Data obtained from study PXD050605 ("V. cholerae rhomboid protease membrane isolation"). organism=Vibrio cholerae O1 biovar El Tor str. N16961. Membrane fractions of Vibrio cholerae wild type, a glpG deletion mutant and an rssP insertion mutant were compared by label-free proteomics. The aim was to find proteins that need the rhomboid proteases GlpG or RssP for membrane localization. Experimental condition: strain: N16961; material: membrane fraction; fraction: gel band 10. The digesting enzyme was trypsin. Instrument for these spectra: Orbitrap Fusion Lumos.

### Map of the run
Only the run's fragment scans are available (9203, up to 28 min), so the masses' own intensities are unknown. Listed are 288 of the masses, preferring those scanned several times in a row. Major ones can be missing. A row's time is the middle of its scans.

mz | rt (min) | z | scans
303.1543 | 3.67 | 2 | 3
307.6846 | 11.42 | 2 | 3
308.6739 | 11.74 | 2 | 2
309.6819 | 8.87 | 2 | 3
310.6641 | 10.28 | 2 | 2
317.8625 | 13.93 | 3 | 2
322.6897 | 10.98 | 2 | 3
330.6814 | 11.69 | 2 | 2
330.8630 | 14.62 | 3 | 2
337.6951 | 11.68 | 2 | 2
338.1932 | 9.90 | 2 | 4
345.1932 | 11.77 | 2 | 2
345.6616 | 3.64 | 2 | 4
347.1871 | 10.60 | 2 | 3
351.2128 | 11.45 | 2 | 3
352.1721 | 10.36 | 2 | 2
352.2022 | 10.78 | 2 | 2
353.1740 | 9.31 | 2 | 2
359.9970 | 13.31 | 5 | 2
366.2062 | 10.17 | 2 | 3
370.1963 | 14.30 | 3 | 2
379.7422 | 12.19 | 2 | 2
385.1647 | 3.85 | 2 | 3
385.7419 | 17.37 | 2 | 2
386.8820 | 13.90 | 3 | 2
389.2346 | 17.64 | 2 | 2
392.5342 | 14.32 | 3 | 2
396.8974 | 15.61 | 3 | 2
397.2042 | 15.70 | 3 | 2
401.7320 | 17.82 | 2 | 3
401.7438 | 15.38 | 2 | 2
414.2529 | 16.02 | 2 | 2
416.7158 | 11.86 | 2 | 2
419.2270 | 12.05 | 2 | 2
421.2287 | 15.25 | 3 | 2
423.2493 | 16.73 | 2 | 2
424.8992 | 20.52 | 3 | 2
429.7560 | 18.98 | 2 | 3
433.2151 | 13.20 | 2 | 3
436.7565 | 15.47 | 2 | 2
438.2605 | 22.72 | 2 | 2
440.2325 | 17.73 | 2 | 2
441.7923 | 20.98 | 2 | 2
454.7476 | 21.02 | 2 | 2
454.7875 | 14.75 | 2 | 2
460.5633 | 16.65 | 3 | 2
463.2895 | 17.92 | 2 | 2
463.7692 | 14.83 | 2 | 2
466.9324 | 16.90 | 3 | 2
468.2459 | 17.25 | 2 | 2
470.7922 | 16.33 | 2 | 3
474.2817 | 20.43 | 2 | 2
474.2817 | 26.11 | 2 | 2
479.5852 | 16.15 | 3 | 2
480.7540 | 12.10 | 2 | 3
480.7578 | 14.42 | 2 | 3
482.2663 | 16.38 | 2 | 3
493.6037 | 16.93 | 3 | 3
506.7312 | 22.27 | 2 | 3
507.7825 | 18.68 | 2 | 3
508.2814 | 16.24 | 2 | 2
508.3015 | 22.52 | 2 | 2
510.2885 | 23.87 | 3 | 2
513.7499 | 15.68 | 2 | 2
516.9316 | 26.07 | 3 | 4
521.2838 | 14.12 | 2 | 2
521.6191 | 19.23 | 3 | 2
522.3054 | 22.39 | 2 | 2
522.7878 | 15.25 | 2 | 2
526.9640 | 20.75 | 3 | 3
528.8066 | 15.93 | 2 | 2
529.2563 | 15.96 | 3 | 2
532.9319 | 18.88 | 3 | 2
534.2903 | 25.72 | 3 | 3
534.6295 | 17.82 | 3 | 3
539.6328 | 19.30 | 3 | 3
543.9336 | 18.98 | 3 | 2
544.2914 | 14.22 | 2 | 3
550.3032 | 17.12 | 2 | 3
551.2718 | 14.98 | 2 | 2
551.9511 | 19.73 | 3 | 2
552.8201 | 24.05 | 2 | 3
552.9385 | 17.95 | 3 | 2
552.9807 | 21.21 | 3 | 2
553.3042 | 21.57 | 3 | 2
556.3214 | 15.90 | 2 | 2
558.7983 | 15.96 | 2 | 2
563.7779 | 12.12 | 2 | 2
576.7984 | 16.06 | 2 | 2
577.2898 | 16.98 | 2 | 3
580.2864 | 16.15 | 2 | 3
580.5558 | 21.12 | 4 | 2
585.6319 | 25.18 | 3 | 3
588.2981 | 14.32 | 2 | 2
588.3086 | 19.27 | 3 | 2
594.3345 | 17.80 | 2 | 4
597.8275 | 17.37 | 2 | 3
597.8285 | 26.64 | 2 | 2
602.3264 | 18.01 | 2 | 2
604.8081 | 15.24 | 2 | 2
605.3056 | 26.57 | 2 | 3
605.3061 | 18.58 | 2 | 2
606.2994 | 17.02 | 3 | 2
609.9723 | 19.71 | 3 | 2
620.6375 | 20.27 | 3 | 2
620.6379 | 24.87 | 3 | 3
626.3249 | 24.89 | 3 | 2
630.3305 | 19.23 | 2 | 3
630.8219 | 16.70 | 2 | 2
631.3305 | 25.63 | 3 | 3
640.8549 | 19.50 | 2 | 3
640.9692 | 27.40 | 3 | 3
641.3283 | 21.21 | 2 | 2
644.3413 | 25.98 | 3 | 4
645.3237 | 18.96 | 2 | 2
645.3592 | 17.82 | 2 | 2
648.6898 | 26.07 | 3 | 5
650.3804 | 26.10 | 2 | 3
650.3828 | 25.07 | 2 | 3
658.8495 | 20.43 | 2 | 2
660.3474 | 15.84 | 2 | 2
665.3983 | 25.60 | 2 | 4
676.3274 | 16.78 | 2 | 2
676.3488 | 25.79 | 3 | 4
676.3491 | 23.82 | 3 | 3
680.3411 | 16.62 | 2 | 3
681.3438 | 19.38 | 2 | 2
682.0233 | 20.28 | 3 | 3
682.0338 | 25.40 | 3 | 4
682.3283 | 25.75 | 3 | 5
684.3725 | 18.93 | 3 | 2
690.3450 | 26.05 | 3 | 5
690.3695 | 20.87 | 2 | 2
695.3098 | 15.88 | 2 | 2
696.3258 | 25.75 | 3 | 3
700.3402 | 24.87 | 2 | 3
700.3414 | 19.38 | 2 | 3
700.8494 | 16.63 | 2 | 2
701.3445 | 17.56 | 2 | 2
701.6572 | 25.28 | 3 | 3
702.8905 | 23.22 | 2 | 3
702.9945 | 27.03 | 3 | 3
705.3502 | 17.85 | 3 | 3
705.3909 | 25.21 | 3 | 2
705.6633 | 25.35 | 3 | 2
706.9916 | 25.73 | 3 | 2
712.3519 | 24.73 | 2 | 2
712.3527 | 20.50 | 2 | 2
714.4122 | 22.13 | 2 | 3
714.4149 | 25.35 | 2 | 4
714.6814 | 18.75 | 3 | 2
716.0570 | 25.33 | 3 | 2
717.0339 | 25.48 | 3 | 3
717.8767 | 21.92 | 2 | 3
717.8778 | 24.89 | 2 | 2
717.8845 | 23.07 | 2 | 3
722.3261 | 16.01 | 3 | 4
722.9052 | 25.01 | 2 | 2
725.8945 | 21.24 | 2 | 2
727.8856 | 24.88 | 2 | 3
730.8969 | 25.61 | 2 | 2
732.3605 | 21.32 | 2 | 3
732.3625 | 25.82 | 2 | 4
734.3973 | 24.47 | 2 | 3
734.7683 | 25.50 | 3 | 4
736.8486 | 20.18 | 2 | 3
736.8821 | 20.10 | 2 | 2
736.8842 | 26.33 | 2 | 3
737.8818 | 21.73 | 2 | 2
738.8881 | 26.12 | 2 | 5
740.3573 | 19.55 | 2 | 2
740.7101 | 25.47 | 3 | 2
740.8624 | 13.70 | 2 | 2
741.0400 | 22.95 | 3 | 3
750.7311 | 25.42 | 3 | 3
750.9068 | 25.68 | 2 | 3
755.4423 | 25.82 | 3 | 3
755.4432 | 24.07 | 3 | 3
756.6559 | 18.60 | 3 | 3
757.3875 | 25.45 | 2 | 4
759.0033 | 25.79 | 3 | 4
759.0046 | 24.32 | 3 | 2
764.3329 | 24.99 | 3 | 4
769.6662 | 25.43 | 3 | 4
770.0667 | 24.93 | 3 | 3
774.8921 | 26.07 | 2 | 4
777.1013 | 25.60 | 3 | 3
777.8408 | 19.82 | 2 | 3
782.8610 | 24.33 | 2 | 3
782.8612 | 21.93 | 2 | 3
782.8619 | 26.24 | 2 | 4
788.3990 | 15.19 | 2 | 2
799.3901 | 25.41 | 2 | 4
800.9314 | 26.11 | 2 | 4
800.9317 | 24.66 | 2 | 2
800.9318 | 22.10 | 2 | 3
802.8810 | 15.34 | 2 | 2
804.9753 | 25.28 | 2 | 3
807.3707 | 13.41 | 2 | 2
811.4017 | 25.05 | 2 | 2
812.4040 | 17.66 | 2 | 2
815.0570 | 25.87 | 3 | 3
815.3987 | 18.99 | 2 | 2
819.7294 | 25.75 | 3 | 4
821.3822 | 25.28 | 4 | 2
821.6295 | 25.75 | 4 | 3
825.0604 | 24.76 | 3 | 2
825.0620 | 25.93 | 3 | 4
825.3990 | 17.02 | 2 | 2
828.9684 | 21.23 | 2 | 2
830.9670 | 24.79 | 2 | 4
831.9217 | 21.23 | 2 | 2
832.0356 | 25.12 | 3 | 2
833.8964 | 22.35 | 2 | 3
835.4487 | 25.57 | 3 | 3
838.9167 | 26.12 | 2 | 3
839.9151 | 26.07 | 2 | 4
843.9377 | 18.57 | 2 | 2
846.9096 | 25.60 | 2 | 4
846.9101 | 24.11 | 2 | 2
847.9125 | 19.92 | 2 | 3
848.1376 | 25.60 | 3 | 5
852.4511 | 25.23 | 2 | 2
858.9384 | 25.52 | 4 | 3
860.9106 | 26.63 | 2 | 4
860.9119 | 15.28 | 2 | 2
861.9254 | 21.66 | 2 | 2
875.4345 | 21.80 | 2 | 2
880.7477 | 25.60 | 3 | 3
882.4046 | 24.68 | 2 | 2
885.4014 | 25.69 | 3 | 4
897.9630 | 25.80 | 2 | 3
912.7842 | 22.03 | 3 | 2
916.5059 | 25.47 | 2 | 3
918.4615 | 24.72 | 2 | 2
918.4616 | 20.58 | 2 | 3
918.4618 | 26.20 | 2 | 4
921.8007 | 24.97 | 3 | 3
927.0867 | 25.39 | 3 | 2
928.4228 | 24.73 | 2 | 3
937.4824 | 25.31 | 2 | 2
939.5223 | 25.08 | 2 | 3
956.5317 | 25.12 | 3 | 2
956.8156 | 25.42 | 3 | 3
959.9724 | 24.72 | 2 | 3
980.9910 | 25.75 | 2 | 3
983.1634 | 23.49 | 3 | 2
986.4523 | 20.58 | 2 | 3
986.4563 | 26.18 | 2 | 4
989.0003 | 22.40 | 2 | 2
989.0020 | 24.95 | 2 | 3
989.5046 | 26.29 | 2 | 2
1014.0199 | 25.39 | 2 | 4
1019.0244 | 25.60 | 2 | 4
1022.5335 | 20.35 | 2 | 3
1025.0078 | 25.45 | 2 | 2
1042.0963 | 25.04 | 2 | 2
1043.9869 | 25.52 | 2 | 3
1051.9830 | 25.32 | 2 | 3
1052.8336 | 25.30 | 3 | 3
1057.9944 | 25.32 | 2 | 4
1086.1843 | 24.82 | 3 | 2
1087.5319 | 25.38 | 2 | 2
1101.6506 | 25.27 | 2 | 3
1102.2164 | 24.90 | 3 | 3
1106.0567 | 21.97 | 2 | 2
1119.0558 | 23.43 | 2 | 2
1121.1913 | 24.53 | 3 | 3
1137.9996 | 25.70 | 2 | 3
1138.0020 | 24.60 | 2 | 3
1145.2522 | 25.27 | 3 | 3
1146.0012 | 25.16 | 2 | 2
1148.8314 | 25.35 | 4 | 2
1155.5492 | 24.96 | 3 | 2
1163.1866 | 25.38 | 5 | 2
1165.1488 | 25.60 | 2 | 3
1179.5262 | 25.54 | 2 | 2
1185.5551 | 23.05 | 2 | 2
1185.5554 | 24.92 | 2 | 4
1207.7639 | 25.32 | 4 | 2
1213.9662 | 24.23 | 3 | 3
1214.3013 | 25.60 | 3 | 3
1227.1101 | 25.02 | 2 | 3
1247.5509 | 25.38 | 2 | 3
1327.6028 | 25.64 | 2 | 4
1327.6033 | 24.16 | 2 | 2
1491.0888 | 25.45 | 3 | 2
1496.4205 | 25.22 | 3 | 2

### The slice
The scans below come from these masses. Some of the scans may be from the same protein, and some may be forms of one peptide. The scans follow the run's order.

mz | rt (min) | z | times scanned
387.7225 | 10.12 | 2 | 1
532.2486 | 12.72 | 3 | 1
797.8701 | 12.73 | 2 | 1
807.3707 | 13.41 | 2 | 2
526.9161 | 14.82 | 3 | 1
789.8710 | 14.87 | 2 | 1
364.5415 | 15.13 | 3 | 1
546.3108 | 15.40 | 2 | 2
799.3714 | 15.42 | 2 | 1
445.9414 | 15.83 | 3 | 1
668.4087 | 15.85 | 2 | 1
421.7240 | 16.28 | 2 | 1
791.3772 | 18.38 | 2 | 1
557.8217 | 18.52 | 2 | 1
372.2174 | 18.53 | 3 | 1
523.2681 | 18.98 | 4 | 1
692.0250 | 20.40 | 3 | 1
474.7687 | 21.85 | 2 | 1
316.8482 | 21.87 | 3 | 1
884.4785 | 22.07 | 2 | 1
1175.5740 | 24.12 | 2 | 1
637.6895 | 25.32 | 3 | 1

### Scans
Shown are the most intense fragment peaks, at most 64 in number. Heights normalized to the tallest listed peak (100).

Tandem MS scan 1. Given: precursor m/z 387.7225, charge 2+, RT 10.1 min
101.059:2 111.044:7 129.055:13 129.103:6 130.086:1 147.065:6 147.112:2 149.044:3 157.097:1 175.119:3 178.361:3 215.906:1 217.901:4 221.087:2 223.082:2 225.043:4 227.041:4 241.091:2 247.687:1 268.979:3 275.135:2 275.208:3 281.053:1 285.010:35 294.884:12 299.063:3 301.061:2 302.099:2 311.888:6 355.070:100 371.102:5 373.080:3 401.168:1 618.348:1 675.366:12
Fragment annotation: 147.112 (y1 +K), 275.208 (y2 +K), 618.348 (y5 +DEV), 675.366 (y6 +G), 157.097 (b2 +VG), 401.168 (b4 +DE), 130.086 (y1-NH3), 129.103 (a2)
Call: VGDEVKK
Match confidence: 90%

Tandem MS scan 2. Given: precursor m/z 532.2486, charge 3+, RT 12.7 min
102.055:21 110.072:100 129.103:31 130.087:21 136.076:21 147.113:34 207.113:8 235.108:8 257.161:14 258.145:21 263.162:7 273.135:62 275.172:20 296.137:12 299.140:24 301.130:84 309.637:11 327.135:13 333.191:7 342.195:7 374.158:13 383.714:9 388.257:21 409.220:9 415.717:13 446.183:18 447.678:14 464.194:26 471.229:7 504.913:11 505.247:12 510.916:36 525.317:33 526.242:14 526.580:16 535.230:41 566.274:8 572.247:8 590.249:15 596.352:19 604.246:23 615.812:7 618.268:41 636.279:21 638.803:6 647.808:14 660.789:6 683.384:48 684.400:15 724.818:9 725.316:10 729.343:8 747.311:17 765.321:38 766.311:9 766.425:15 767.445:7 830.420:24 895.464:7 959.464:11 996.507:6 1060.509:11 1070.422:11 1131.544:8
Fragment annotation: 147.113 (y1 +K), 275.172 (y2 +Q), 388.257 (y3 +I), 525.317 (y4 +H), 263.162 (y4++), 596.352 (y5 +A), 683.384 (y6 +S), 342.195 (y6++), 830.420 (y7 +M(ox)), 415.717 (y7++), 959.464 (y8 +E), 1060.509 (y9 +T), 1131.544 (y10 +A), 566.274 (y10++), 647.808 (y11++ +Y), 729.343 (y12++ +Y), 301.130 (b2 +HY), 464.194 (b3 +Y), 535.230 (b4 +A), 636.279 (b5 +T), 765.321 (b6 +E), 1070.422 (b9 +M(ox)SA), 604.246 (b10++ +H), 660.789 (b11++ +I), 724.818 (b12++ +Q), 129.103 (y1-H2O), 130.087 (y1-NH3), 257.161 (y2-H2O), 258.145 (y2-NH3), 333.191 (y6-H2O++), 766.425 (y7-CH4SO), 383.714 (y7-CH4SO++), 895.464 (y8-CH4SO), 471.229 (y8-H2O++), 996.507 (y9-CH4SO), 615.812 (y11-CH4SO++), 638.803 (y11-H2O++), 446.183 (b3-H2O), 618.268 (b5-H2O), 309.637 (b5-H2O++), 747.311 (b6-H2O), 374.158 (b6-H2O++), 447.678 (b7-H2O++), 273.135 (a2), 510.916 (precursor-CH4SO+++), 526.242 (precursor-H2O+++), 526.580 (precursor-NH3+++), 207.113 (YA-CO internal), 235.108 (YA internal), 296.137 (SAH internal), 299.140 (YY-CO internal), 327.135 (YY internal), 409.220 (SAHI internal), 102.055 (E immonium), 110.072 (H immonium), 136.076 (Y immonium), 725.316 (b12++ M+1)
Call: HYYATEM(ox)SAHIQK
Match confidence: 99%

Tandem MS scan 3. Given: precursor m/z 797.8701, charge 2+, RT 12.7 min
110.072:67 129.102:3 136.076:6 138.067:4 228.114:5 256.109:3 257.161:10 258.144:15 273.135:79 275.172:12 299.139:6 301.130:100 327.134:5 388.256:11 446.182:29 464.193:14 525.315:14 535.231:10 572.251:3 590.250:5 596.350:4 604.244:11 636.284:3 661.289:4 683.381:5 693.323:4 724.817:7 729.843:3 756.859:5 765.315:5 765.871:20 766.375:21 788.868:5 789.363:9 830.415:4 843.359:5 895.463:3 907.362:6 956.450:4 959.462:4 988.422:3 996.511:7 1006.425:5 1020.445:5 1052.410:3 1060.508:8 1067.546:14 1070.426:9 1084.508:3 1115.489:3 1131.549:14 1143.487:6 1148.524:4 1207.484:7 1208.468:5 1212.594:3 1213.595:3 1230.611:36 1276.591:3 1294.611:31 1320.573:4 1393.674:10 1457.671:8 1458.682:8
The same neutral mass as scan 2, in a different charge state and at about the same time. Shared peaks include that scan's y3, y4, y5, y6, y7, y8, y9 and y10.
Fragment annotation: 275.172 (y2 +QK), 388.256 (y3 +I), 525.315 (y4 +H), 596.350 (y5 +A), 683.381 (y6 +S), 830.415 (y7 +M(ox)), 959.462 (y8 +E), 1060.508 (y9 +T), 1131.549 (y10 +A), 1294.611 (y11 +Y), 1457.671 (y12 +Y), 301.130 (b2 +HY), 464.193 (b3 +Y), 535.231 (b4 +A), 636.284 (b5 +T), 765.315 (b6 +E), 1070.426 (b9 +M(ox)SA), 1207.484 (b10 +H), 604.244 (b10++), 1320.573 (b11 +I), 724.817 (b12++ +Q), 129.102 (y1-H2O), 257.161 (y2-H2O), 258.144 (y2-NH3), 895.463 (y8-CH4SO), 996.511 (y9-CH4SO), 1067.546 (y10-CH4SO), 1230.611 (y11-CH4SO), 1276.591 (y11-H2O), 1393.674 (y12-CH4SO), 446.182 (b3-H2O), 1006.425 (b9-CH4SO), 1052.410 (b9-H2O), 1143.487 (b10-CH4SO), 273.135 (a2), 765.871 (precursor-CH4SO++), 788.868 (precursor-H2O++), 789.363 (precursor-NH3++), 299.139 (YY-CO internal), 327.134 (YY internal), 110.072 (H immonium), 136.076 (Y immonium), 766.375 (precursor-CH4SO++ M+1), 1458.682 (y12 M+1)
Call: HYYATEM(ox)SAHIQK
Match confidence: 99%

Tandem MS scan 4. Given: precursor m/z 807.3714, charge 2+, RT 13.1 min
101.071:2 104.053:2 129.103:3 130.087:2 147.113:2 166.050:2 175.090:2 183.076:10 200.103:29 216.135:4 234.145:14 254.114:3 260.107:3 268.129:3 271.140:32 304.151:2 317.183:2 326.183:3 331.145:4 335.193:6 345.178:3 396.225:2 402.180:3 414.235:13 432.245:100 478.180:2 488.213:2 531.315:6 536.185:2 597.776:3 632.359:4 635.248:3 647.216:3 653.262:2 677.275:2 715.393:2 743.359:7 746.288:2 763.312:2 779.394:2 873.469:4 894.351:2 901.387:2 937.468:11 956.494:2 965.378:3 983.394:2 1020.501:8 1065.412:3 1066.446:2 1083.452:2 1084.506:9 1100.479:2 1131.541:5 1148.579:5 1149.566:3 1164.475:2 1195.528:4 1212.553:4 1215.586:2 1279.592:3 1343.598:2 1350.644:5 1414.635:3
Fragment annotation: 147.113 (y1 +K), 234.145 (y2 +S), 335.193 (y3 +T), 432.245 (y4 +P), 531.315 (y5 +V), 632.359 (y6 +T), 779.394 (y7 +M(ox)), 937.468 (y9 +GT), 1084.506 (y10 +M(ox)), 1212.553 (y11 +Q), 1343.598 (y12 +M), 1414.635 (y13 +A), 200.103 (b2 +AQ), 271.140 (b3 +A), 402.180 (b4 +M), 677.275 (b6 +QM(ox)), 129.103 (y1-H2O), 130.087 (y1-NH3), 216.135 (y2-H2O), 317.183 (y3-H2O), 414.235 (y4-H2O), 873.469 (y9-CH4SO), 1020.501 (y10-CH4SO), 1195.528 (y11-NH3), 597.776 (y11-H2O++), 1350.644 (y13-CH4SO), 183.076 (b2-NH3), 254.114 (b3-NH3), 1065.412 (b10-H2O), 1164.475 (b11-H2O), 260.107 (MQ internal), 331.145 (QAM internal), 478.180 (AMQM(ox) internal), 101.071 (Q immonium), 104.053 (M immonium)
Call: AQAMQM(ox)GTM(ox)TVPTSK
Match confidence: 99%

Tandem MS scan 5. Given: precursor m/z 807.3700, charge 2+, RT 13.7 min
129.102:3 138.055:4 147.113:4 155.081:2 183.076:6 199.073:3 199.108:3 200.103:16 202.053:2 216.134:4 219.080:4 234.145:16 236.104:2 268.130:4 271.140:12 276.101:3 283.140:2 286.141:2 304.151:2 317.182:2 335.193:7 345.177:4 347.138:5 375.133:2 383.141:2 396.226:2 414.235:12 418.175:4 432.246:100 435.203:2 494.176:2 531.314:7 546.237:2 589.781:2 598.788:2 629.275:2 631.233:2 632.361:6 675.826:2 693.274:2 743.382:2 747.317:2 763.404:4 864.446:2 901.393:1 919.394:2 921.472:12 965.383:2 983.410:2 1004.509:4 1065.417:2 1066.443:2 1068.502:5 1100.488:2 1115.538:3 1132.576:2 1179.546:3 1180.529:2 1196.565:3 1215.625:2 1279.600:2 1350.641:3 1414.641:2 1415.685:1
The same precursor as scan 4. A modification may sit on another residue here, which would move the fragments between the two sites. Recurring here: that scan's b3, y1, y2, y3, y4, y5, y6 and y13.
Fragment annotation: 147.113 (y1 +K), 234.145 (y2 +S), 335.193 (y3 +T), 432.246 (y4 +P), 531.314 (y5 +V), 632.361 (y6 +T), 763.404 (y7 +M), 864.446 (y8 +T), 921.472 (y9 +G), 1068.502 (y10 +M(ox)), 1196.565 (y11 +Q), 598.788 (y11++), 1414.641 (y13 +AM(ox)), 200.103 (b2 +AQ), 271.140 (b3 +A), 418.175 (b4 +M(ox)), 546.237 (b5 +Q), 693.274 (b6 +M(ox)), 129.102 (y1-H2O), 216.134 (y2-H2O), 317.182 (y3-H2O), 414.235 (y4-H2O), 1004.509 (y10-CH4SO), 1179.546 (y11-NH3), 589.781 (y11-H2O++), 1279.600 (y12-CH4SO), 1350.641 (y13-CH4SO), 183.076 (b2-NH3), 629.275 (b6-CH4SO), 1065.417 (b10-H2O), 199.108 (PT internal), 219.080 (AM(ox) internal), 268.130 (PTS-H2O internal), 276.101 (M(ox)Q internal), 286.141 (PTS internal), 347.138 (QAM(ox) internal), 494.176 (AM(ox)QM(ox) internal)
Call: AQAM(ox)QM(ox)GTMTVPTSK
Match confidence: 99%

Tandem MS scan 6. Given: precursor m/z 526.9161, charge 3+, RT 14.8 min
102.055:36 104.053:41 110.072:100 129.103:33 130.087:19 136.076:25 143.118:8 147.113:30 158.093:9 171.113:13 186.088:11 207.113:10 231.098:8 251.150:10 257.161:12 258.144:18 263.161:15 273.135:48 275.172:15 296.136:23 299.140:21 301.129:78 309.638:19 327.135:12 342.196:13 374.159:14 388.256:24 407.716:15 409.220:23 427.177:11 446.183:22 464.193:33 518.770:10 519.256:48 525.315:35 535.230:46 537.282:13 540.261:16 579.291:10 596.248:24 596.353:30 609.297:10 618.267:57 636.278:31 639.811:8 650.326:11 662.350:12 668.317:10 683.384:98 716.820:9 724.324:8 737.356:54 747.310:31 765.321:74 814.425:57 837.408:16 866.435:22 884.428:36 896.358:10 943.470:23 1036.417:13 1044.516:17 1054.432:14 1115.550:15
Against scan 2, this peptide measures about 16.00 Da lighter. The peaks in common include that scan's y1, y2, y3, y4, y4++, y5, y6 and y6++. Shifted by that mass, divided by the ion's charge: that scan's b9 to 1054.432, b10++ to 596.248, b12++ to 716.820, y7 to 814.425, y7++ to 407.716.
Fragment annotation: 147.113 (y1 +K), 275.172 (y2 +Q), 388.256 (y3 +I), 525.315 (y4 +H), 263.161 (y4++), 596.353 (y5 +A), 683.384 (y6 +S), 342.196 (y6++), 814.425 (y7 +M), 407.716 (y7++), 943.470 (y8 +E), 1044.516 (y9 +T), 1115.550 (y10 +A), 639.811 (y11++ +Y), 301.129 (b2 +HY), 464.193 (b3 +Y), 535.230 (b4 +A), 636.278 (b5 +T), 765.321 (b6 +E), 896.358 (b7 +M), 1054.432 (b9 +SA), 596.248 (b10++ +H), 716.820 (b12++ +IQ), 129.103 (y1-H2O), 130.087 (y1-NH3), 257.161 (y2-H2O), 258.144 (y2-NH3), 446.183 (b3-H2O), 618.267 (b5-H2O), 309.638 (b5-H2O++), 747.310 (b6-H2O), 374.159 (b6-H2O++), 1036.417 (b9-H2O), 273.135 (a2), 231.098 (TE internal), 251.150 (HI internal), 296.136 (SAH internal), 299.140 (YY-CO internal), 327.135 (YY internal), 409.220 (SAHI internal), 427.177 (MSAH internal), 102.055 (E immonium), 104.053 (M immonium), 110.072 (H immonium), 136.076 (Y immonium)
Call: HYYATEMSAHIQK
Match confidence: 99%

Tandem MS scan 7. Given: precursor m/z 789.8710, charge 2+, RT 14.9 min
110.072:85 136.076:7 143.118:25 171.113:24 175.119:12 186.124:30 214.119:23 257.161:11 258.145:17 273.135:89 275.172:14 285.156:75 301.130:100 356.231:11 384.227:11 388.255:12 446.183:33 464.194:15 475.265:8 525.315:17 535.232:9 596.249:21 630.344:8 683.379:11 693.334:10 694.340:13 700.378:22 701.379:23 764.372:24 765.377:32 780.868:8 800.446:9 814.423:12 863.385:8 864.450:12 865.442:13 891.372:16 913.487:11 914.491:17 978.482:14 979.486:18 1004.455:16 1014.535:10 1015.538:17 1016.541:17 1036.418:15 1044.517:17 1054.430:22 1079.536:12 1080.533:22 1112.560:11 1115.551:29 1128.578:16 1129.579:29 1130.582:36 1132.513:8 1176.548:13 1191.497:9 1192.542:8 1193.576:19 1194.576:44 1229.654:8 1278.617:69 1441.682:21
The same neutral mass as scan 6, in a different charge state and at about the same time. Recurring here: that scan's b10++, y2, y3, y4, y6, y7, y9 and y10.
Fragment annotation: 275.172 (y2 +QK), 388.255 (y3 +I), 525.315 (y4 +H), 683.379 (y6 +SA), 814.423 (y7 +M), 1044.517 (y9 +TE), 1115.551 (y10 +A), 1278.617 (y11 +Y), 1441.682 (y12 +Y), 301.130 (b2 +HY), 464.194 (b3 +Y), 535.232 (b4 +A), 1054.430 (b9), 1191.497 (b10 +H), 596.249 (b10++), 257.161 (y2-H2O), 258.145 (y2-NH3), 446.183 (b3-H2O), 1036.418 (b9-H2O), 273.135 (a2), 780.868 (precursor-H2O++), 110.072 (H immonium), 136.076 (Y immonium)
Call: HYYATEMSAHIQK
Match confidence: 99%
Further peaks fit a co-eluting peptide: AVNVNTNVAAM(ox)TAQR, charge 2, m/z 788.40; its peaks: 171.113 (b2), 175.119 (y1), 285.156 (b3), 384.227 (b4), 475.265 (y4), 693.334 (y6), 764.372 (y7)

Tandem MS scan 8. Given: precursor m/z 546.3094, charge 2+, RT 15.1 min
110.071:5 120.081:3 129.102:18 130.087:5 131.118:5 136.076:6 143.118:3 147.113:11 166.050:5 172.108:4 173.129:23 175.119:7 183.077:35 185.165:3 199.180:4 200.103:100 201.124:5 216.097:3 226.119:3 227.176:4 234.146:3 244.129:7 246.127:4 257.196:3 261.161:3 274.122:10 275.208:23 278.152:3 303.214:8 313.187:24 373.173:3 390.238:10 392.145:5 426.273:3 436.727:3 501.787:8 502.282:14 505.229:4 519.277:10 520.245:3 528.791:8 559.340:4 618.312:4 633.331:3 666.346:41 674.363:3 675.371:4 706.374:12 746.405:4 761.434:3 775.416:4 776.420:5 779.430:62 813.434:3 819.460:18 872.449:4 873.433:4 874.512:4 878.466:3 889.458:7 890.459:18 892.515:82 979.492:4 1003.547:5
Fragment annotation: 147.113 (y1 +K), 275.208 (y2 +K), 390.238 (y3 +D), 519.277 (y4 +E), 666.346 (y5 +F), 779.430 (y6 +L), 892.515 (y7 +I), 200.103 (b2 +AQ), 313.187 (b3 +I), 426.273 (b4 +L), 129.102 (y1-H2O), 130.087 (y1-NH3), 257.196 (y2-H2O), 874.512 (y7-H2O), 1003.547 (y8-NH3), 501.787 (y8-H2O++), 502.282 (y8-NH3++), 183.077 (b2-NH3), 172.108 (a2), 199.180 (IL-CO internal), 227.176 (IL internal), 244.129 (DK internal), 261.161 (LF internal), 373.173 (EDK internal), 392.145 (FED internal), 505.229 (LFED internal), 120.081 (F immonium)
Call: AQILFEDKK
Match confidence: 99%

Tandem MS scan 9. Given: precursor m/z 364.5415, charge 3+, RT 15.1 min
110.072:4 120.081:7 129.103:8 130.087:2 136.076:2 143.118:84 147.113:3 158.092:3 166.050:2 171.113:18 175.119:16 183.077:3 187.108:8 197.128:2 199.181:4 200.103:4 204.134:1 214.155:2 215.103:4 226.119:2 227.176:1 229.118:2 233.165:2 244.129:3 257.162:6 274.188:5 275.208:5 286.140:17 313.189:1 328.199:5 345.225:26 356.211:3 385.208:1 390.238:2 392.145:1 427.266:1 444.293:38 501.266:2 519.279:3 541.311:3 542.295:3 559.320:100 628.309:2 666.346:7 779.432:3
The same neutral mass as scan 8, at another charge and at about the same time. Recurring here: scan 8's b2, b3, y1, y2, y3, y4, y5 and y6.
Fragment annotation: 147.113 (y1 +K), 275.208 (y2 +K), 390.238 (y3 +D), 519.279 (y4 +E), 666.346 (y5 +F), 779.432 (y6 +L), 200.103 (b2 +AQ), 313.189 (b3 +I), 129.103 (y1-H2O), 130.087 (y1-NH3), 187.108 (y3-NH3++), 501.266 (y4-H2O), 183.077 (b2-NH3), 120.081 (F immonium)
Call: AQILFEDKK
Match confidence: 90%

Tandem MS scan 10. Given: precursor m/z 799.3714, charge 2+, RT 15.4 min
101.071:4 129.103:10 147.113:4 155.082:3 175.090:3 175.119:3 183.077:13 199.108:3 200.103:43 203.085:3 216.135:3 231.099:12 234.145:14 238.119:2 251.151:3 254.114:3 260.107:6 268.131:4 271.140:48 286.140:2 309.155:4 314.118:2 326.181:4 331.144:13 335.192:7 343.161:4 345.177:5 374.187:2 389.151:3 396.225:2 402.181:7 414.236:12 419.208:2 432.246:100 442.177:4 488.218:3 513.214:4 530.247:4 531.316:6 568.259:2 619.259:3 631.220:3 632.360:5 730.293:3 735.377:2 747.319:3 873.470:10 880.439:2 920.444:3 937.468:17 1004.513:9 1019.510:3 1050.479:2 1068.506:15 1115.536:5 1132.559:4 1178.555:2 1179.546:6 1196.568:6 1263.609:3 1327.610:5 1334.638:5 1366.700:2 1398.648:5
Compared with scan 5, the neutral mass is about 16.00 Da lighter. Shared peaks include scan 5's y1, y2, y3, y4, y5, y6, y10 and y11. Moved by the same mass: scan 5's b4 to 402.181, y13 to 1398.648.
Fragment annotation: 147.113 (y1 +K), 234.145 (y2 +S), 335.192 (y3 +T), 432.246 (y4 +P), 531.316 (y5 +V), 632.360 (y6 +T), 880.439 (y8 +TM(ox)), 937.468 (y9 +G), 1068.506 (y10 +M), 1196.568 (y11 +Q), 1327.610 (y12 +M), 1398.648 (y13 +A), 200.103 (b2 +AQ), 271.140 (b3 +A), 402.181 (b4 +M), 129.103 (y1-H2O), 216.135 (y2-H2O), 414.236 (y4-H2O), 873.470 (y9-CH4SO), 920.444 (y9-NH3), 1004.513 (y10-CH4SO), 1178.555 (y11-H2O), 1179.546 (y11-NH3), 1263.609 (y12-CH4SO), 1334.638 (y13-CH4SO), 183.077 (b2-NH3), 254.114 (b3-NH3), 513.214 (b5-NH3), 374.187 (a4), 175.090 (AM-CO internal), 199.108 (PT internal), 203.085 (AM internal), 260.107 (MQ internal), 268.131 (PTS-H2O internal), 286.140 (PTS internal), 331.144 (QAM internal), 101.071 (Q immonium)
Call: AQAMQMGTM(ox)TVPTSK
Match confidence: 99%

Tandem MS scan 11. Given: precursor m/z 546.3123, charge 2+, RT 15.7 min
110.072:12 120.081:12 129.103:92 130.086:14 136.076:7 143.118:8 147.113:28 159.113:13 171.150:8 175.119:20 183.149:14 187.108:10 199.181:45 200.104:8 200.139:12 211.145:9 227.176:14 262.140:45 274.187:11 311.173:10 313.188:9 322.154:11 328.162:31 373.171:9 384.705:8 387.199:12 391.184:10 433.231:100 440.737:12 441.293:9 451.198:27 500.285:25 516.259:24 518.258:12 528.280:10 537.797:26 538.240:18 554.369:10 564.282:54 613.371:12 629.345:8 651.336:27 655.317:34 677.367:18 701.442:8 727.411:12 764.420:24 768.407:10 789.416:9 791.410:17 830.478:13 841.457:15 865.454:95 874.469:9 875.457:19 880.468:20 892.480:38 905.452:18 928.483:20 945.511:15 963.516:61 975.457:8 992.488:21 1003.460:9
Fragment annotation: 147.113 (y1 +K), 262.140 (y2 +D), 391.184 (y3 +E), 651.336 (y5 +LF), 764.420 (y6 +I), 892.480 (y7 +Q), 963.516 (y8 +A), 200.139 (b2 +KA), 554.369 (b5 +QIL), 701.442 (b6 +F), 830.478 (b7 +E), 945.511 (b8 +D), 129.103 (y1-H2O), 130.086 (y1-NH3), 373.171 (y3-H2O), 874.469 (y7-H2O), 875.457 (y7-NH3), 311.173 (b3-NH3), 928.483 (b8-NH3), 537.797 (precursor-NH3++), 313.188 (AQI internal), 120.081 (F immonium)
Call: KAQILFEDK
Match confidence: 90%
Further peaks fit a co-eluting peptide: VSNNLLEM(ox)R, charge 2, m/z 546.28; its peaks: 175.119 (y1), 187.108 (b2), 322.154 (y2), 451.198 (y3), 528.280 (b5), 564.282 (y4), 677.367 (y5), 791.410 (y6), 905.452 (y7), 992.488 (y8)

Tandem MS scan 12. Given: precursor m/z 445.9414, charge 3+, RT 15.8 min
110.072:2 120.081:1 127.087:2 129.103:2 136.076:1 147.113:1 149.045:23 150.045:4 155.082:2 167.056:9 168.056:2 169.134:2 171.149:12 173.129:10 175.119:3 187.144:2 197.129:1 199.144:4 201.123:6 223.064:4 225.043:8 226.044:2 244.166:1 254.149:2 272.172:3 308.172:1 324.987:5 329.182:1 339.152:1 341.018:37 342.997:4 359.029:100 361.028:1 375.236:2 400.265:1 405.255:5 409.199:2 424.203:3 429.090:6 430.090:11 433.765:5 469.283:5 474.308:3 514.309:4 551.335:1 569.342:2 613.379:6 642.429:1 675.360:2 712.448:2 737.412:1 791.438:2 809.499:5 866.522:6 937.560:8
Fragment annotation: 175.119 (y1 +R), 272.172 (y2 +P), 400.265 (y3 +K), 514.309 (y4 +N), 613.379 (y5 +V), 712.448 (y6 +V), 809.499 (y7 +P), 405.255 (y7++), 866.522 (y8 +G), 433.765 (y8++), 937.560 (y9 +A), 469.283 (y9++), 569.342 (y11++ +SL), 199.144 (b2 +VV), 171.149 (a2), 254.149 (GPV internal), 329.182 (SLAG internal)
Call: VVSLAGPVVNKPR
Match confidence: 99%

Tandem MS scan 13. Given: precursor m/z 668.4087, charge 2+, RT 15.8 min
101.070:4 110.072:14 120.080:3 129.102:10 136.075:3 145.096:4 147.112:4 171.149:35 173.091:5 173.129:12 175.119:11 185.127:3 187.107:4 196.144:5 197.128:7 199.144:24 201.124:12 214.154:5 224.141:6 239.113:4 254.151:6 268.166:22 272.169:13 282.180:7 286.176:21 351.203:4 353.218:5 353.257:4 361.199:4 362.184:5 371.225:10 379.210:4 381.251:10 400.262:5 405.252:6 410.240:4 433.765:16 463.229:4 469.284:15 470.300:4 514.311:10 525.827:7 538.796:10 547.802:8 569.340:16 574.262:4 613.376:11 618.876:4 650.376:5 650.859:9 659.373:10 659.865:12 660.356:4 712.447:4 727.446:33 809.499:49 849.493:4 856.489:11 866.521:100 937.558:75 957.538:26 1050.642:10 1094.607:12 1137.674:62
The same neutral mass as scan 12, at another charge and at about the same time. Recurring here: scan 12's y6, y7, y7++, y8, y8++, y9, y9++ and y11++.
Fragment annotation: 175.119 (y1 +R), 272.169 (y2 +P), 400.262 (y3 +K), 514.311 (y4 +N), 613.376 (y5 +V), 712.447 (y6 +V), 809.499 (y7 +P), 405.252 (y7++), 866.521 (y8 +G), 433.765 (y8++), 937.558 (y9 +A), 469.284 (y9++), 1050.642 (y10 +L), 525.827 (y10++), 1137.674 (y11 +S), 569.340 (y11++), 618.876 (y12++ +V), 199.144 (b2 +VV), 286.176 (b3 +S), 470.300 (b5 +LA), 849.493 (y8-NH3), 268.166 (b3-H2O), 381.251 (b4-H2O), 171.149 (a2), 173.129 (SL-CO internal), 185.127 (LA internal), 187.107 (VS internal), 197.128 (PV internal), 201.124 (SL internal), 254.151 (GPV internal), 353.218 (GPVV internal), 410.240 (PVVN internal)
Call: VVSLAGPVVNKPR
Match confidence: 99%

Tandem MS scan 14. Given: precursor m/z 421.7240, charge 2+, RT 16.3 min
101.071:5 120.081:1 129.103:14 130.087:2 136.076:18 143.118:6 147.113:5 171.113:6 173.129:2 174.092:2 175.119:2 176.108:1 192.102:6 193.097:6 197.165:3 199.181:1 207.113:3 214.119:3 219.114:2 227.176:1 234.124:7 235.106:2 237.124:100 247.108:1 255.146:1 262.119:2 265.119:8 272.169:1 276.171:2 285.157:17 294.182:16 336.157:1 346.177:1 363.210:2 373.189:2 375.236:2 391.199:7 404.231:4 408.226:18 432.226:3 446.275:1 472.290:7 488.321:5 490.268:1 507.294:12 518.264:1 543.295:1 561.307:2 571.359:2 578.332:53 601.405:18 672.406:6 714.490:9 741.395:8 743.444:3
Fragment annotation: 147.113 (y1 +K), 294.182 (y2 +F), 408.226 (y3 +N), 507.294 (y4 +V), 578.332 (y5 +A), 741.395 (y6 +Y), 265.119 (b2 +TY), 336.157 (b3 +A), 129.103 (y1-H2O), 130.087 (y1-NH3), 276.171 (y2-H2O), 391.199 (y3-NH3), 490.268 (y4-NH3), 561.307 (y5-NH3), 247.108 (b2-H2O), 237.124 (a2), 143.118 (AV-CO internal), 171.113 (AV internal), 214.119 (VN internal), 234.124 (NF-CO internal), 262.119 (NF internal), 285.157 (AVN internal), 432.226 (AVNF internal), 120.081 (F immonium), 136.076 (Y immonium)
Call: TYAVNFK
Match confidence: 99%
Further peaks fit a co-eluting peptide: KILLISR, charge 2, m/z 421.79; its peaks: 175.119 (y1), 375.236 (y3), 488.321 (y4), 601.405 (y5), 714.490 (y6)

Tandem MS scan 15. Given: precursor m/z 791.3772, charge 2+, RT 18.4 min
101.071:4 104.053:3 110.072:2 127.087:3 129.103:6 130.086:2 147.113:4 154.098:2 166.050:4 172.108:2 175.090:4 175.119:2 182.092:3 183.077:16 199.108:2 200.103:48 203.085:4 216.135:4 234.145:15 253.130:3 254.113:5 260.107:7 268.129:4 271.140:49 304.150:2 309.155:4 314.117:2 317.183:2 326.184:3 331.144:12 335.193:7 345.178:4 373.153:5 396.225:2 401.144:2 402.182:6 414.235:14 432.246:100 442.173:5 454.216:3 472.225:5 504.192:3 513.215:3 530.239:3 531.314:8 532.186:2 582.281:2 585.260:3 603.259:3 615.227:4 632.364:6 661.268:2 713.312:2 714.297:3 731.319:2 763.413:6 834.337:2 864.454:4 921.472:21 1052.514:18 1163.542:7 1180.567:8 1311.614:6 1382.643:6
Relative to scan 10, the neutral mass is about 15.99 Da lighter. Recurring here: scan 10's b3, b4, y1, y2, y3, y4, y5 and y6. Shifted by that mass: that scan's y8 to 864.454, y9 to 921.472, y10 to 1052.514, y11 to 1180.567, y12 to 1311.614.
Fragment annotation: 147.113 (y1 +K), 234.145 (y2 +S), 335.193 (y3 +T), 432.246 (y4 +P), 531.314 (y5 +V), 632.364 (y6 +T), 864.454 (y8 +TM), 921.472 (y9 +G), 1052.514 (y10 +M), 1180.567 (y11 +Q), 1311.614 (y12 +M), 1382.643 (y13 +A), 200.103 (b2 +AQ), 271.140 (b3 +A), 402.182 (b4 +M), 530.239 (b5 +Q), 129.103 (y1-H2O), 130.086 (y1-NH3), 216.135 (y2-H2O), 317.183 (y3-H2O), 414.235 (y4-H2O), 1163.542 (y11-NH3), 582.281 (y11-NH3++), 182.092 (b2-H2O), 183.077 (b2-NH3), 253.130 (b3-H2O), 254.113 (b3-NH3), 513.215 (b5-NH3), 172.108 (a2), 175.090 (AM-CO internal), 199.108 (PT internal), 203.085 (AM internal), 260.107 (MQ internal), 331.144 (QAM internal), 101.071 (Q immonium), 104.053 (M immonium)
Call: AQAMQMGTMTVPTSK
Match confidence: 99%

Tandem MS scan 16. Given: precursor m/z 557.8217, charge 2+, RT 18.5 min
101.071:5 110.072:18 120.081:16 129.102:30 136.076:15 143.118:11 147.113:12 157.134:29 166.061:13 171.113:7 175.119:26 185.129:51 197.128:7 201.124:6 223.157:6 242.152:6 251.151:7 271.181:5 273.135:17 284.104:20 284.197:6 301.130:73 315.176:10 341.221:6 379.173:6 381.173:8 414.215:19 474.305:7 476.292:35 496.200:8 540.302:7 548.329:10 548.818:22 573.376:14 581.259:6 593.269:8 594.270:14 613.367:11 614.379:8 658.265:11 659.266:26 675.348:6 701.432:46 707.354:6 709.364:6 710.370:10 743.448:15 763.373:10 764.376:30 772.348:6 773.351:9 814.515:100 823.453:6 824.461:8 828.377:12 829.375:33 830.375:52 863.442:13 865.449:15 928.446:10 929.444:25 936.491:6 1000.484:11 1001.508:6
Fragment annotation: 175.119 (y1 +R), 474.305 (y4 +SVL), 573.376 (y5 +V), 701.432 (y6 +Q), 814.515 (y7 +L), 476.292 (y8++ +H), 301.130 (b2 +YH), 414.215 (b3 +L), 710.370 (b6-H2O), 273.135 (a2), 548.818 (precursor-H2O++), 341.221 (LQV internal), 101.071 (Q immonium), 110.072 (H immonium), 136.076 (Y immonium)
Call: YHLQVSVLR
Match confidence: 99%

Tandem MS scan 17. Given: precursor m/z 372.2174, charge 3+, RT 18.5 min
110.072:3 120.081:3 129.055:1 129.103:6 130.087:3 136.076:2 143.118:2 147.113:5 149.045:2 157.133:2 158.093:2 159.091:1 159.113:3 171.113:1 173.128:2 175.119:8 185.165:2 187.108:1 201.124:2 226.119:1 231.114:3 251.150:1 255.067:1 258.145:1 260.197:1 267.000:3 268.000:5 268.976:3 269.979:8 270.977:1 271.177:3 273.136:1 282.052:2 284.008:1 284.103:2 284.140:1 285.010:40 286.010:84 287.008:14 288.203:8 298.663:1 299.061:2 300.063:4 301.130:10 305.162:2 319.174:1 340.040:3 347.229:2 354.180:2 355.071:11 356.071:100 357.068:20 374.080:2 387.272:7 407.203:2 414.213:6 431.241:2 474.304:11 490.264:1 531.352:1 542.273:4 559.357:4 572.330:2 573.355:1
Same neutral mass as scan 16, in a different charge state and at about the same time. Shared peaks include that scan's b2, b3, y1 and y4.
Fragment annotation: 175.119 (y1 +R), 288.203 (y2 +L), 387.272 (y3 +V), 474.304 (y4 +S), 301.130 (b2 +YH), 414.213 (b3 +L), 542.273 (b4 +Q), 158.093 (y1-NH3), 271.177 (y2-NH3), 273.136 (a2), 110.072 (H immonium), 136.076 (Y immonium)
Call: YHLQVSVLR
Match confidence: 90%

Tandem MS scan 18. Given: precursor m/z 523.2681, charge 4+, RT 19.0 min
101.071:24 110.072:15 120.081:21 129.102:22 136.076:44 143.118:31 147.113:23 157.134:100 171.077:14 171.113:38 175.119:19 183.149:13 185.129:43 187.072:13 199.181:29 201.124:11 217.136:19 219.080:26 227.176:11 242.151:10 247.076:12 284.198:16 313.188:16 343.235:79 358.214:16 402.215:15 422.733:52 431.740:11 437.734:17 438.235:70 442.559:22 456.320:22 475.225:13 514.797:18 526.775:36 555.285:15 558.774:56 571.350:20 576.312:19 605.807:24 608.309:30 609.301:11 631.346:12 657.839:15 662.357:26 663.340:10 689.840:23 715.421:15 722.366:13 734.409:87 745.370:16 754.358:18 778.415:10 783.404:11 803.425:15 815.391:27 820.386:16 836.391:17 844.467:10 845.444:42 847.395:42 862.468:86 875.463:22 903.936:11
Fragment annotation: 175.119 (y1 +R), 558.774 (y9++), 608.309 (y10++ +V), 689.840 (y11++ +Y), 754.358 (y12++ +E), 847.395 (y14++ +GE), 903.936 (y15++ +L), 171.113 (b2 +VA), 284.198 (b3 +L), 526.775 (y9-CH4SO++), 576.312 (y10-CH4SO++), 657.839 (y11-CH4SO++), 722.366 (y12-CH4SO++), 815.391 (y14-CH4SO++), 143.118 (a2), 110.072 (H immonium), 136.076 (Y immonium)
Call: VALLGEEYVGM(ox)RPTM(ox)HVR
Match confidence: 90%

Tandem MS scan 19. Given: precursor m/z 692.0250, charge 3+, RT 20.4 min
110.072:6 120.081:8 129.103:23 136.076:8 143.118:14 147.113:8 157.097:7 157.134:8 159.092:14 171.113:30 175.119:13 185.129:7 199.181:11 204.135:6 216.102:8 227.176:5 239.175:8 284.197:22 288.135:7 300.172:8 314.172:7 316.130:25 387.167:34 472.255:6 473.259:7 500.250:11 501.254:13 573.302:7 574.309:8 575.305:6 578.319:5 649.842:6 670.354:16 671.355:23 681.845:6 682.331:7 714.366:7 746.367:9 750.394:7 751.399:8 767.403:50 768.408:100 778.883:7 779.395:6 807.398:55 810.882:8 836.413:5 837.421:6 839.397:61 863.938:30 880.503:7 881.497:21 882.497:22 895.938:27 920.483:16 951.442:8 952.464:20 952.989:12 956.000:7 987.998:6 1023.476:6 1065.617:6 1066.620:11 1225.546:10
Fragment annotation: 175.119 (y1 +R), 681.845 (y11++), 746.367 (y12++ +E), 810.882 (y13++ +E), 839.397 (y14++ +G), 895.938 (y15++ +L), 987.998 (y17++ +AL), 171.113 (b2 +VA), 284.197 (b3 +L), 649.842 (y11-CH4SO++), 714.366 (y12-CH4SO++), 778.883 (y13-CH4SO++), 807.398 (y14-CH4SO++), 863.938 (y15-CH4SO++), 956.000 (y17-CH4SO++), 143.118 (a2), 110.072 (H immonium), 136.076 (Y immonium)
Call: VALLGEEYVGMRPTM(ox)HVR
Match confidence: 45%
Also possible: VALLGEEYVGM(ox)RPTMHVR [40%]
The fragments leave the site open.

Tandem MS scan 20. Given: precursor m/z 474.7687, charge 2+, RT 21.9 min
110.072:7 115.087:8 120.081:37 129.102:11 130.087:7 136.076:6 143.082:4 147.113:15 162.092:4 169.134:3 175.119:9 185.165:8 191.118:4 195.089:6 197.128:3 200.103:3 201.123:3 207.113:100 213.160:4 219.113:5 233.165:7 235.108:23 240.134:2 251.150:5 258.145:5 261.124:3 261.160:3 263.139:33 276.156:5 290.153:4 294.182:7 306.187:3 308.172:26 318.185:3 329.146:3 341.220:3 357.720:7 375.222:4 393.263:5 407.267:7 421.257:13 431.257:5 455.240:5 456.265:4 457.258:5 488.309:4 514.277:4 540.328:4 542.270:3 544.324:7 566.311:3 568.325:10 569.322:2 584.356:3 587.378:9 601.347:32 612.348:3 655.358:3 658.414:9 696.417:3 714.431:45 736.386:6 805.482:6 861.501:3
Fragment annotation: 147.113 (y1 +K), 294.182 (y2 +F), 407.267 (y3 +L), 544.324 (y4 +H), 601.347 (y5 +G), 714.431 (y6 +L), 357.720 (y6++), 861.501 (y7 +F), 431.257 (y7++), 235.108 (b2 +SF), 542.270 (b5 +LGH), 655.358 (b6 +L), 129.102 (y1-H2O), 130.087 (y1-NH3), 207.113 (a2), 514.277 (a5), 195.089 (GH internal), 233.165 (FL-CO internal), 251.150 (HL internal), 261.160 (FL internal), 308.172 (LGH internal), 421.257 (LGHL internal), 455.240 (FLGH internal), 110.072 (H immonium), 120.081 (F immonium)
Call: SFLGHLFK
Match confidence: 99%

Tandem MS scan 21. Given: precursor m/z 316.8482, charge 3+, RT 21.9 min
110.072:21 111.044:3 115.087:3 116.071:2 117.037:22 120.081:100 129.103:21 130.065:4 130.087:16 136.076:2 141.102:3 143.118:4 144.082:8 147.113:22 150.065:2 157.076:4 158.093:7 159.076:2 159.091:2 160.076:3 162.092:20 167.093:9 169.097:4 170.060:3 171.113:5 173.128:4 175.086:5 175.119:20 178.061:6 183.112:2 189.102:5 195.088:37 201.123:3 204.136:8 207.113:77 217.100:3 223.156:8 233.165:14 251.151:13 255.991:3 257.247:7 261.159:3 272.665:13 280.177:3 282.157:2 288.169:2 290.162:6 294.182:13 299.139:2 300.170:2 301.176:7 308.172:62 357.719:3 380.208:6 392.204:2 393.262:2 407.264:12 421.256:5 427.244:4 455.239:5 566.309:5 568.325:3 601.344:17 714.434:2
The same neutral mass as scan 20, at another charge and at about the same time. Recurring here: scan 20's y1, y2, y3, y5, y6 and y6++.
Fragment annotation: 147.113 (y1 +K), 294.182 (y2 +F), 407.264 (y3 +L), 204.136 (y3++), 272.665 (y4++ +H), 601.344 (y5 +G), 301.176 (y5++), 714.434 (y6 +L), 357.719 (y6++), 129.103 (y1-H2O), 130.087 (y1-NH3), 217.100 (b2-H2O), 207.113 (a2), 143.118 (LG-CO internal), 167.093 (GH-CO internal), 171.113 (LG internal), 195.088 (GH internal), 223.156 (HL-CO internal), 233.165 (FL-CO internal), 251.151 (HL internal), 261.159 (FL internal), 308.172 (LGH internal), 421.256 (LGHL internal), 455.239 (FLGH internal), 110.072 (H immonium), 120.081 (F immonium)
Call: SFLGHLFK
Match confidence: 99%

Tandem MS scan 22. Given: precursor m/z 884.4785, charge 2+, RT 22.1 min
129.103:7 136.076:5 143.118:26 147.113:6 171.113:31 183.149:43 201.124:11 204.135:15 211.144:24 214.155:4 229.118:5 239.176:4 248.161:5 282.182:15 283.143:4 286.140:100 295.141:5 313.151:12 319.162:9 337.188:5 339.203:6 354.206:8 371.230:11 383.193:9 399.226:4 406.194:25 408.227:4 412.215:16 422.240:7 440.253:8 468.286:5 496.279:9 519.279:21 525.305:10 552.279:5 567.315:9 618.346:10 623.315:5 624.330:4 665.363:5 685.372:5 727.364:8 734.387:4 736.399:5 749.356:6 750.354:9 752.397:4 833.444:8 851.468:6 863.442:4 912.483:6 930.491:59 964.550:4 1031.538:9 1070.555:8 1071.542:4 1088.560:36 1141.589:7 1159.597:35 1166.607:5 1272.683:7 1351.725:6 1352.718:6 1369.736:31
Fragment annotation: 147.113 (y1 +K), 204.135 (y2 +G), 319.162 (y3 +D), 406.194 (y4 +S), 519.279 (y5 +I), 618.346 (y6 +V), 833.444 (y8 +SQ), 930.491 (y9 +P), 1031.538 (y10 +T), 1088.560 (y11 +G), 1159.597 (y12 +A), 1272.683 (y13 +I), 1369.736 (y14 +P), 685.372 (y14++), 171.113 (b2 +GL), 286.140 (b3 +D), 399.226 (b4 +L), 496.279 (b5 +P), 129.103 (y1-H2O), 912.483 (y9-H2O), 1070.555 (y11-H2O), 1071.542 (y11-NH3), 1141.589 (y12-H2O), 1351.725 (y14-H2O), 1352.718 (y14-NH3), 143.118 (a2), 371.230 (a4), 468.286 (a5), 183.149 (LP-CO internal), 201.124 (IS internal), 211.144 (LP internal), 229.118 (LD internal), 282.182 (PIA internal), 295.141 (PSQ-H2O internal), 313.151 (PSQ internal), 339.203 (PIAG internal), 440.253 (PIAGT internal), 525.305 (PSQVI internal)
Call: GLDLPIAGTPSQVISDGK
Match confidence: 99%

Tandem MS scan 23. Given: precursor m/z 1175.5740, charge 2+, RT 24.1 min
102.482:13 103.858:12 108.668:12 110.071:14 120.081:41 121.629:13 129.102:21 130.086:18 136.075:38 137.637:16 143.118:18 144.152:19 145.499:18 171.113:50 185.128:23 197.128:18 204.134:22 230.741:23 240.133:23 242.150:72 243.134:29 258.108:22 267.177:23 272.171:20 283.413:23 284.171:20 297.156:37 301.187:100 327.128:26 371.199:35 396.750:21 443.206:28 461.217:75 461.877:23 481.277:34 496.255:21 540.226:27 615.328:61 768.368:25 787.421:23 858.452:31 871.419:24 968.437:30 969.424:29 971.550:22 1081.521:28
Fragment annotation: 204.134 (y2 +GK), 301.187 (y3 +P), 461.217 (y4 +C(cam)), 968.437 (y8), 1081.521 (y9 +L), 171.113 (b2 +LG), 242.150 (b3 +A), 129.102 (y1-H2O), 130.086 (y1-NH3), 443.206 (y4-H2O), 143.118 (a2), 120.081 (F immonium)
Call: LGALELDEEDLALC(cam)TFVC(cam)PGK
Match confidence: 90%

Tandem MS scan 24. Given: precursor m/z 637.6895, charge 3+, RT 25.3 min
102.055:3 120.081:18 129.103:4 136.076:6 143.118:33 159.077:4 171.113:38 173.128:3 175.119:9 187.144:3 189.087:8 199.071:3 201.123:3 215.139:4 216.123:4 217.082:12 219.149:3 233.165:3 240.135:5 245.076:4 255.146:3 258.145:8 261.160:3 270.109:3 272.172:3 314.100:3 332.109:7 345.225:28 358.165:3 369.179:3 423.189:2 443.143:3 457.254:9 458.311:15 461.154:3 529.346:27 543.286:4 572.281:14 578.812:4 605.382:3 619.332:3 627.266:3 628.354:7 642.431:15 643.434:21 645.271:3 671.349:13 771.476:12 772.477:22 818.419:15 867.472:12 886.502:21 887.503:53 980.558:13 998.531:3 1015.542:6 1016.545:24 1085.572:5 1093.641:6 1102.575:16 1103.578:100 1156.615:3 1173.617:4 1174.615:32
Fragment annotation: 175.119 (y1 +R), 272.172 (y2 +P), 457.254 (y4 +NA), 572.281 (y5 +D), 671.349 (y6 +V), 818.419 (y7 +F), 171.113 (b2 +GL), 605.382 (b6), 867.472 (b8 +FD), 980.558 (b9 +I), 1093.641 (b10 +L), 255.146 (y2-NH3), 143.118 (a2), 120.081 (F immonium)
Call: GLIAHLFDILFVDNAPR
Match confidence: 99%
Further peaks fit a co-eluting peptide: VASEDELAIGLR, charge 2, m/z 636.84; its peaks: 258.145 (b3), 345.225 (y3), 458.311 (y4), 529.346 (y5), 642.431 (y6), 771.476 (y7), 886.502 (y8), 1015.542 (y9), 1102.575 (y10), 1173.617 (y11)

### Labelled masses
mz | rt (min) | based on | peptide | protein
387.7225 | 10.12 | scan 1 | VGDEVKK | nqrA
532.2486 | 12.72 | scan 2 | HYYATEM(ox)SAHIQK | Uncharacterized protein (Q9KM42)
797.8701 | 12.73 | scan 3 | HYYATEM(ox)SAHIQK | Uncharacterized protein (Q9KM42)
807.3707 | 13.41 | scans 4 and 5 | AQAM(ox)QM(ox)GTMTVPTSK | Uncharacterized protein (Q9KM42)
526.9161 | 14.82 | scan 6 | HYYATEMSAHIQK | Uncharacterized protein (Q9KM42)
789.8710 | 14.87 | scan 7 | HYYATEMSAHIQK | Uncharacterized protein (Q9KM42)
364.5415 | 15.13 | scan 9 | AQILFEDKK | nqrA
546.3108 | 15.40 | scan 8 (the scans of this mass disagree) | AQILFEDKK | nqrA
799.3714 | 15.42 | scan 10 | AQAMQMGTM(ox)TVPTSK | Uncharacterized protein (Q9KM42)
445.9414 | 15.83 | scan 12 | VVSLAGPVVNKPR | nqrA
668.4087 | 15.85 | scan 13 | VVSLAGPVVNKPR | nqrA
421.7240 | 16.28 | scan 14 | TYAVNFK | Uncharacterized protein (Q9KM42)
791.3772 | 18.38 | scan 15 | AQAMQMGTMTVPTSK | Uncharacterized protein (Q9KM42)
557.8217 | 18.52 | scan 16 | YHLQVSVLR | nqrA
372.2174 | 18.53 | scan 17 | YHLQVSVLR | nqrA
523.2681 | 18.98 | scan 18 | VALLGEEYVGM(ox)RPTM(ox)HVR | nqrA
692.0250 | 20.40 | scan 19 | VALLGEEYVGMRPTM(ox)HVR (site uncertain) | nqrA
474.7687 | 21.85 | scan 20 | SFLGHLFK | nqrA
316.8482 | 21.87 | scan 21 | SFLGHLFK | nqrA
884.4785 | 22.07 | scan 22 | GLDLPIAGTPSQVISDGK | nqrA
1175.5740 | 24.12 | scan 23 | LGALELDEEDLALC(cam)TFVC(cam)PGK | nqrA
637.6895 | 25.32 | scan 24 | GLIAHLFDILFVDNAPR | Uncharacterized protein (Q9KM42)

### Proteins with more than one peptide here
- Scans 1, 8, 9, 11, 12, 13, 16, 17, 18, 19, 20, 21, 22 and 23: 9 peptides of Na(+)-translocating NADH-quinone reductase subunit A (nqrA, Q9KPS1). These scans cover residues 7-24, 29-62, 261-273, 319-327, 350-357 and 408-428 of its 446 residues.
- Scans 2, 3, 4, 5, 6, 7, 10, 14, 15 and 24: 4 peptides of Uncharacterized protein (VC_A0547, Q9KM42). These scans cover residues 2-16 and 20-56 of its 62 residues.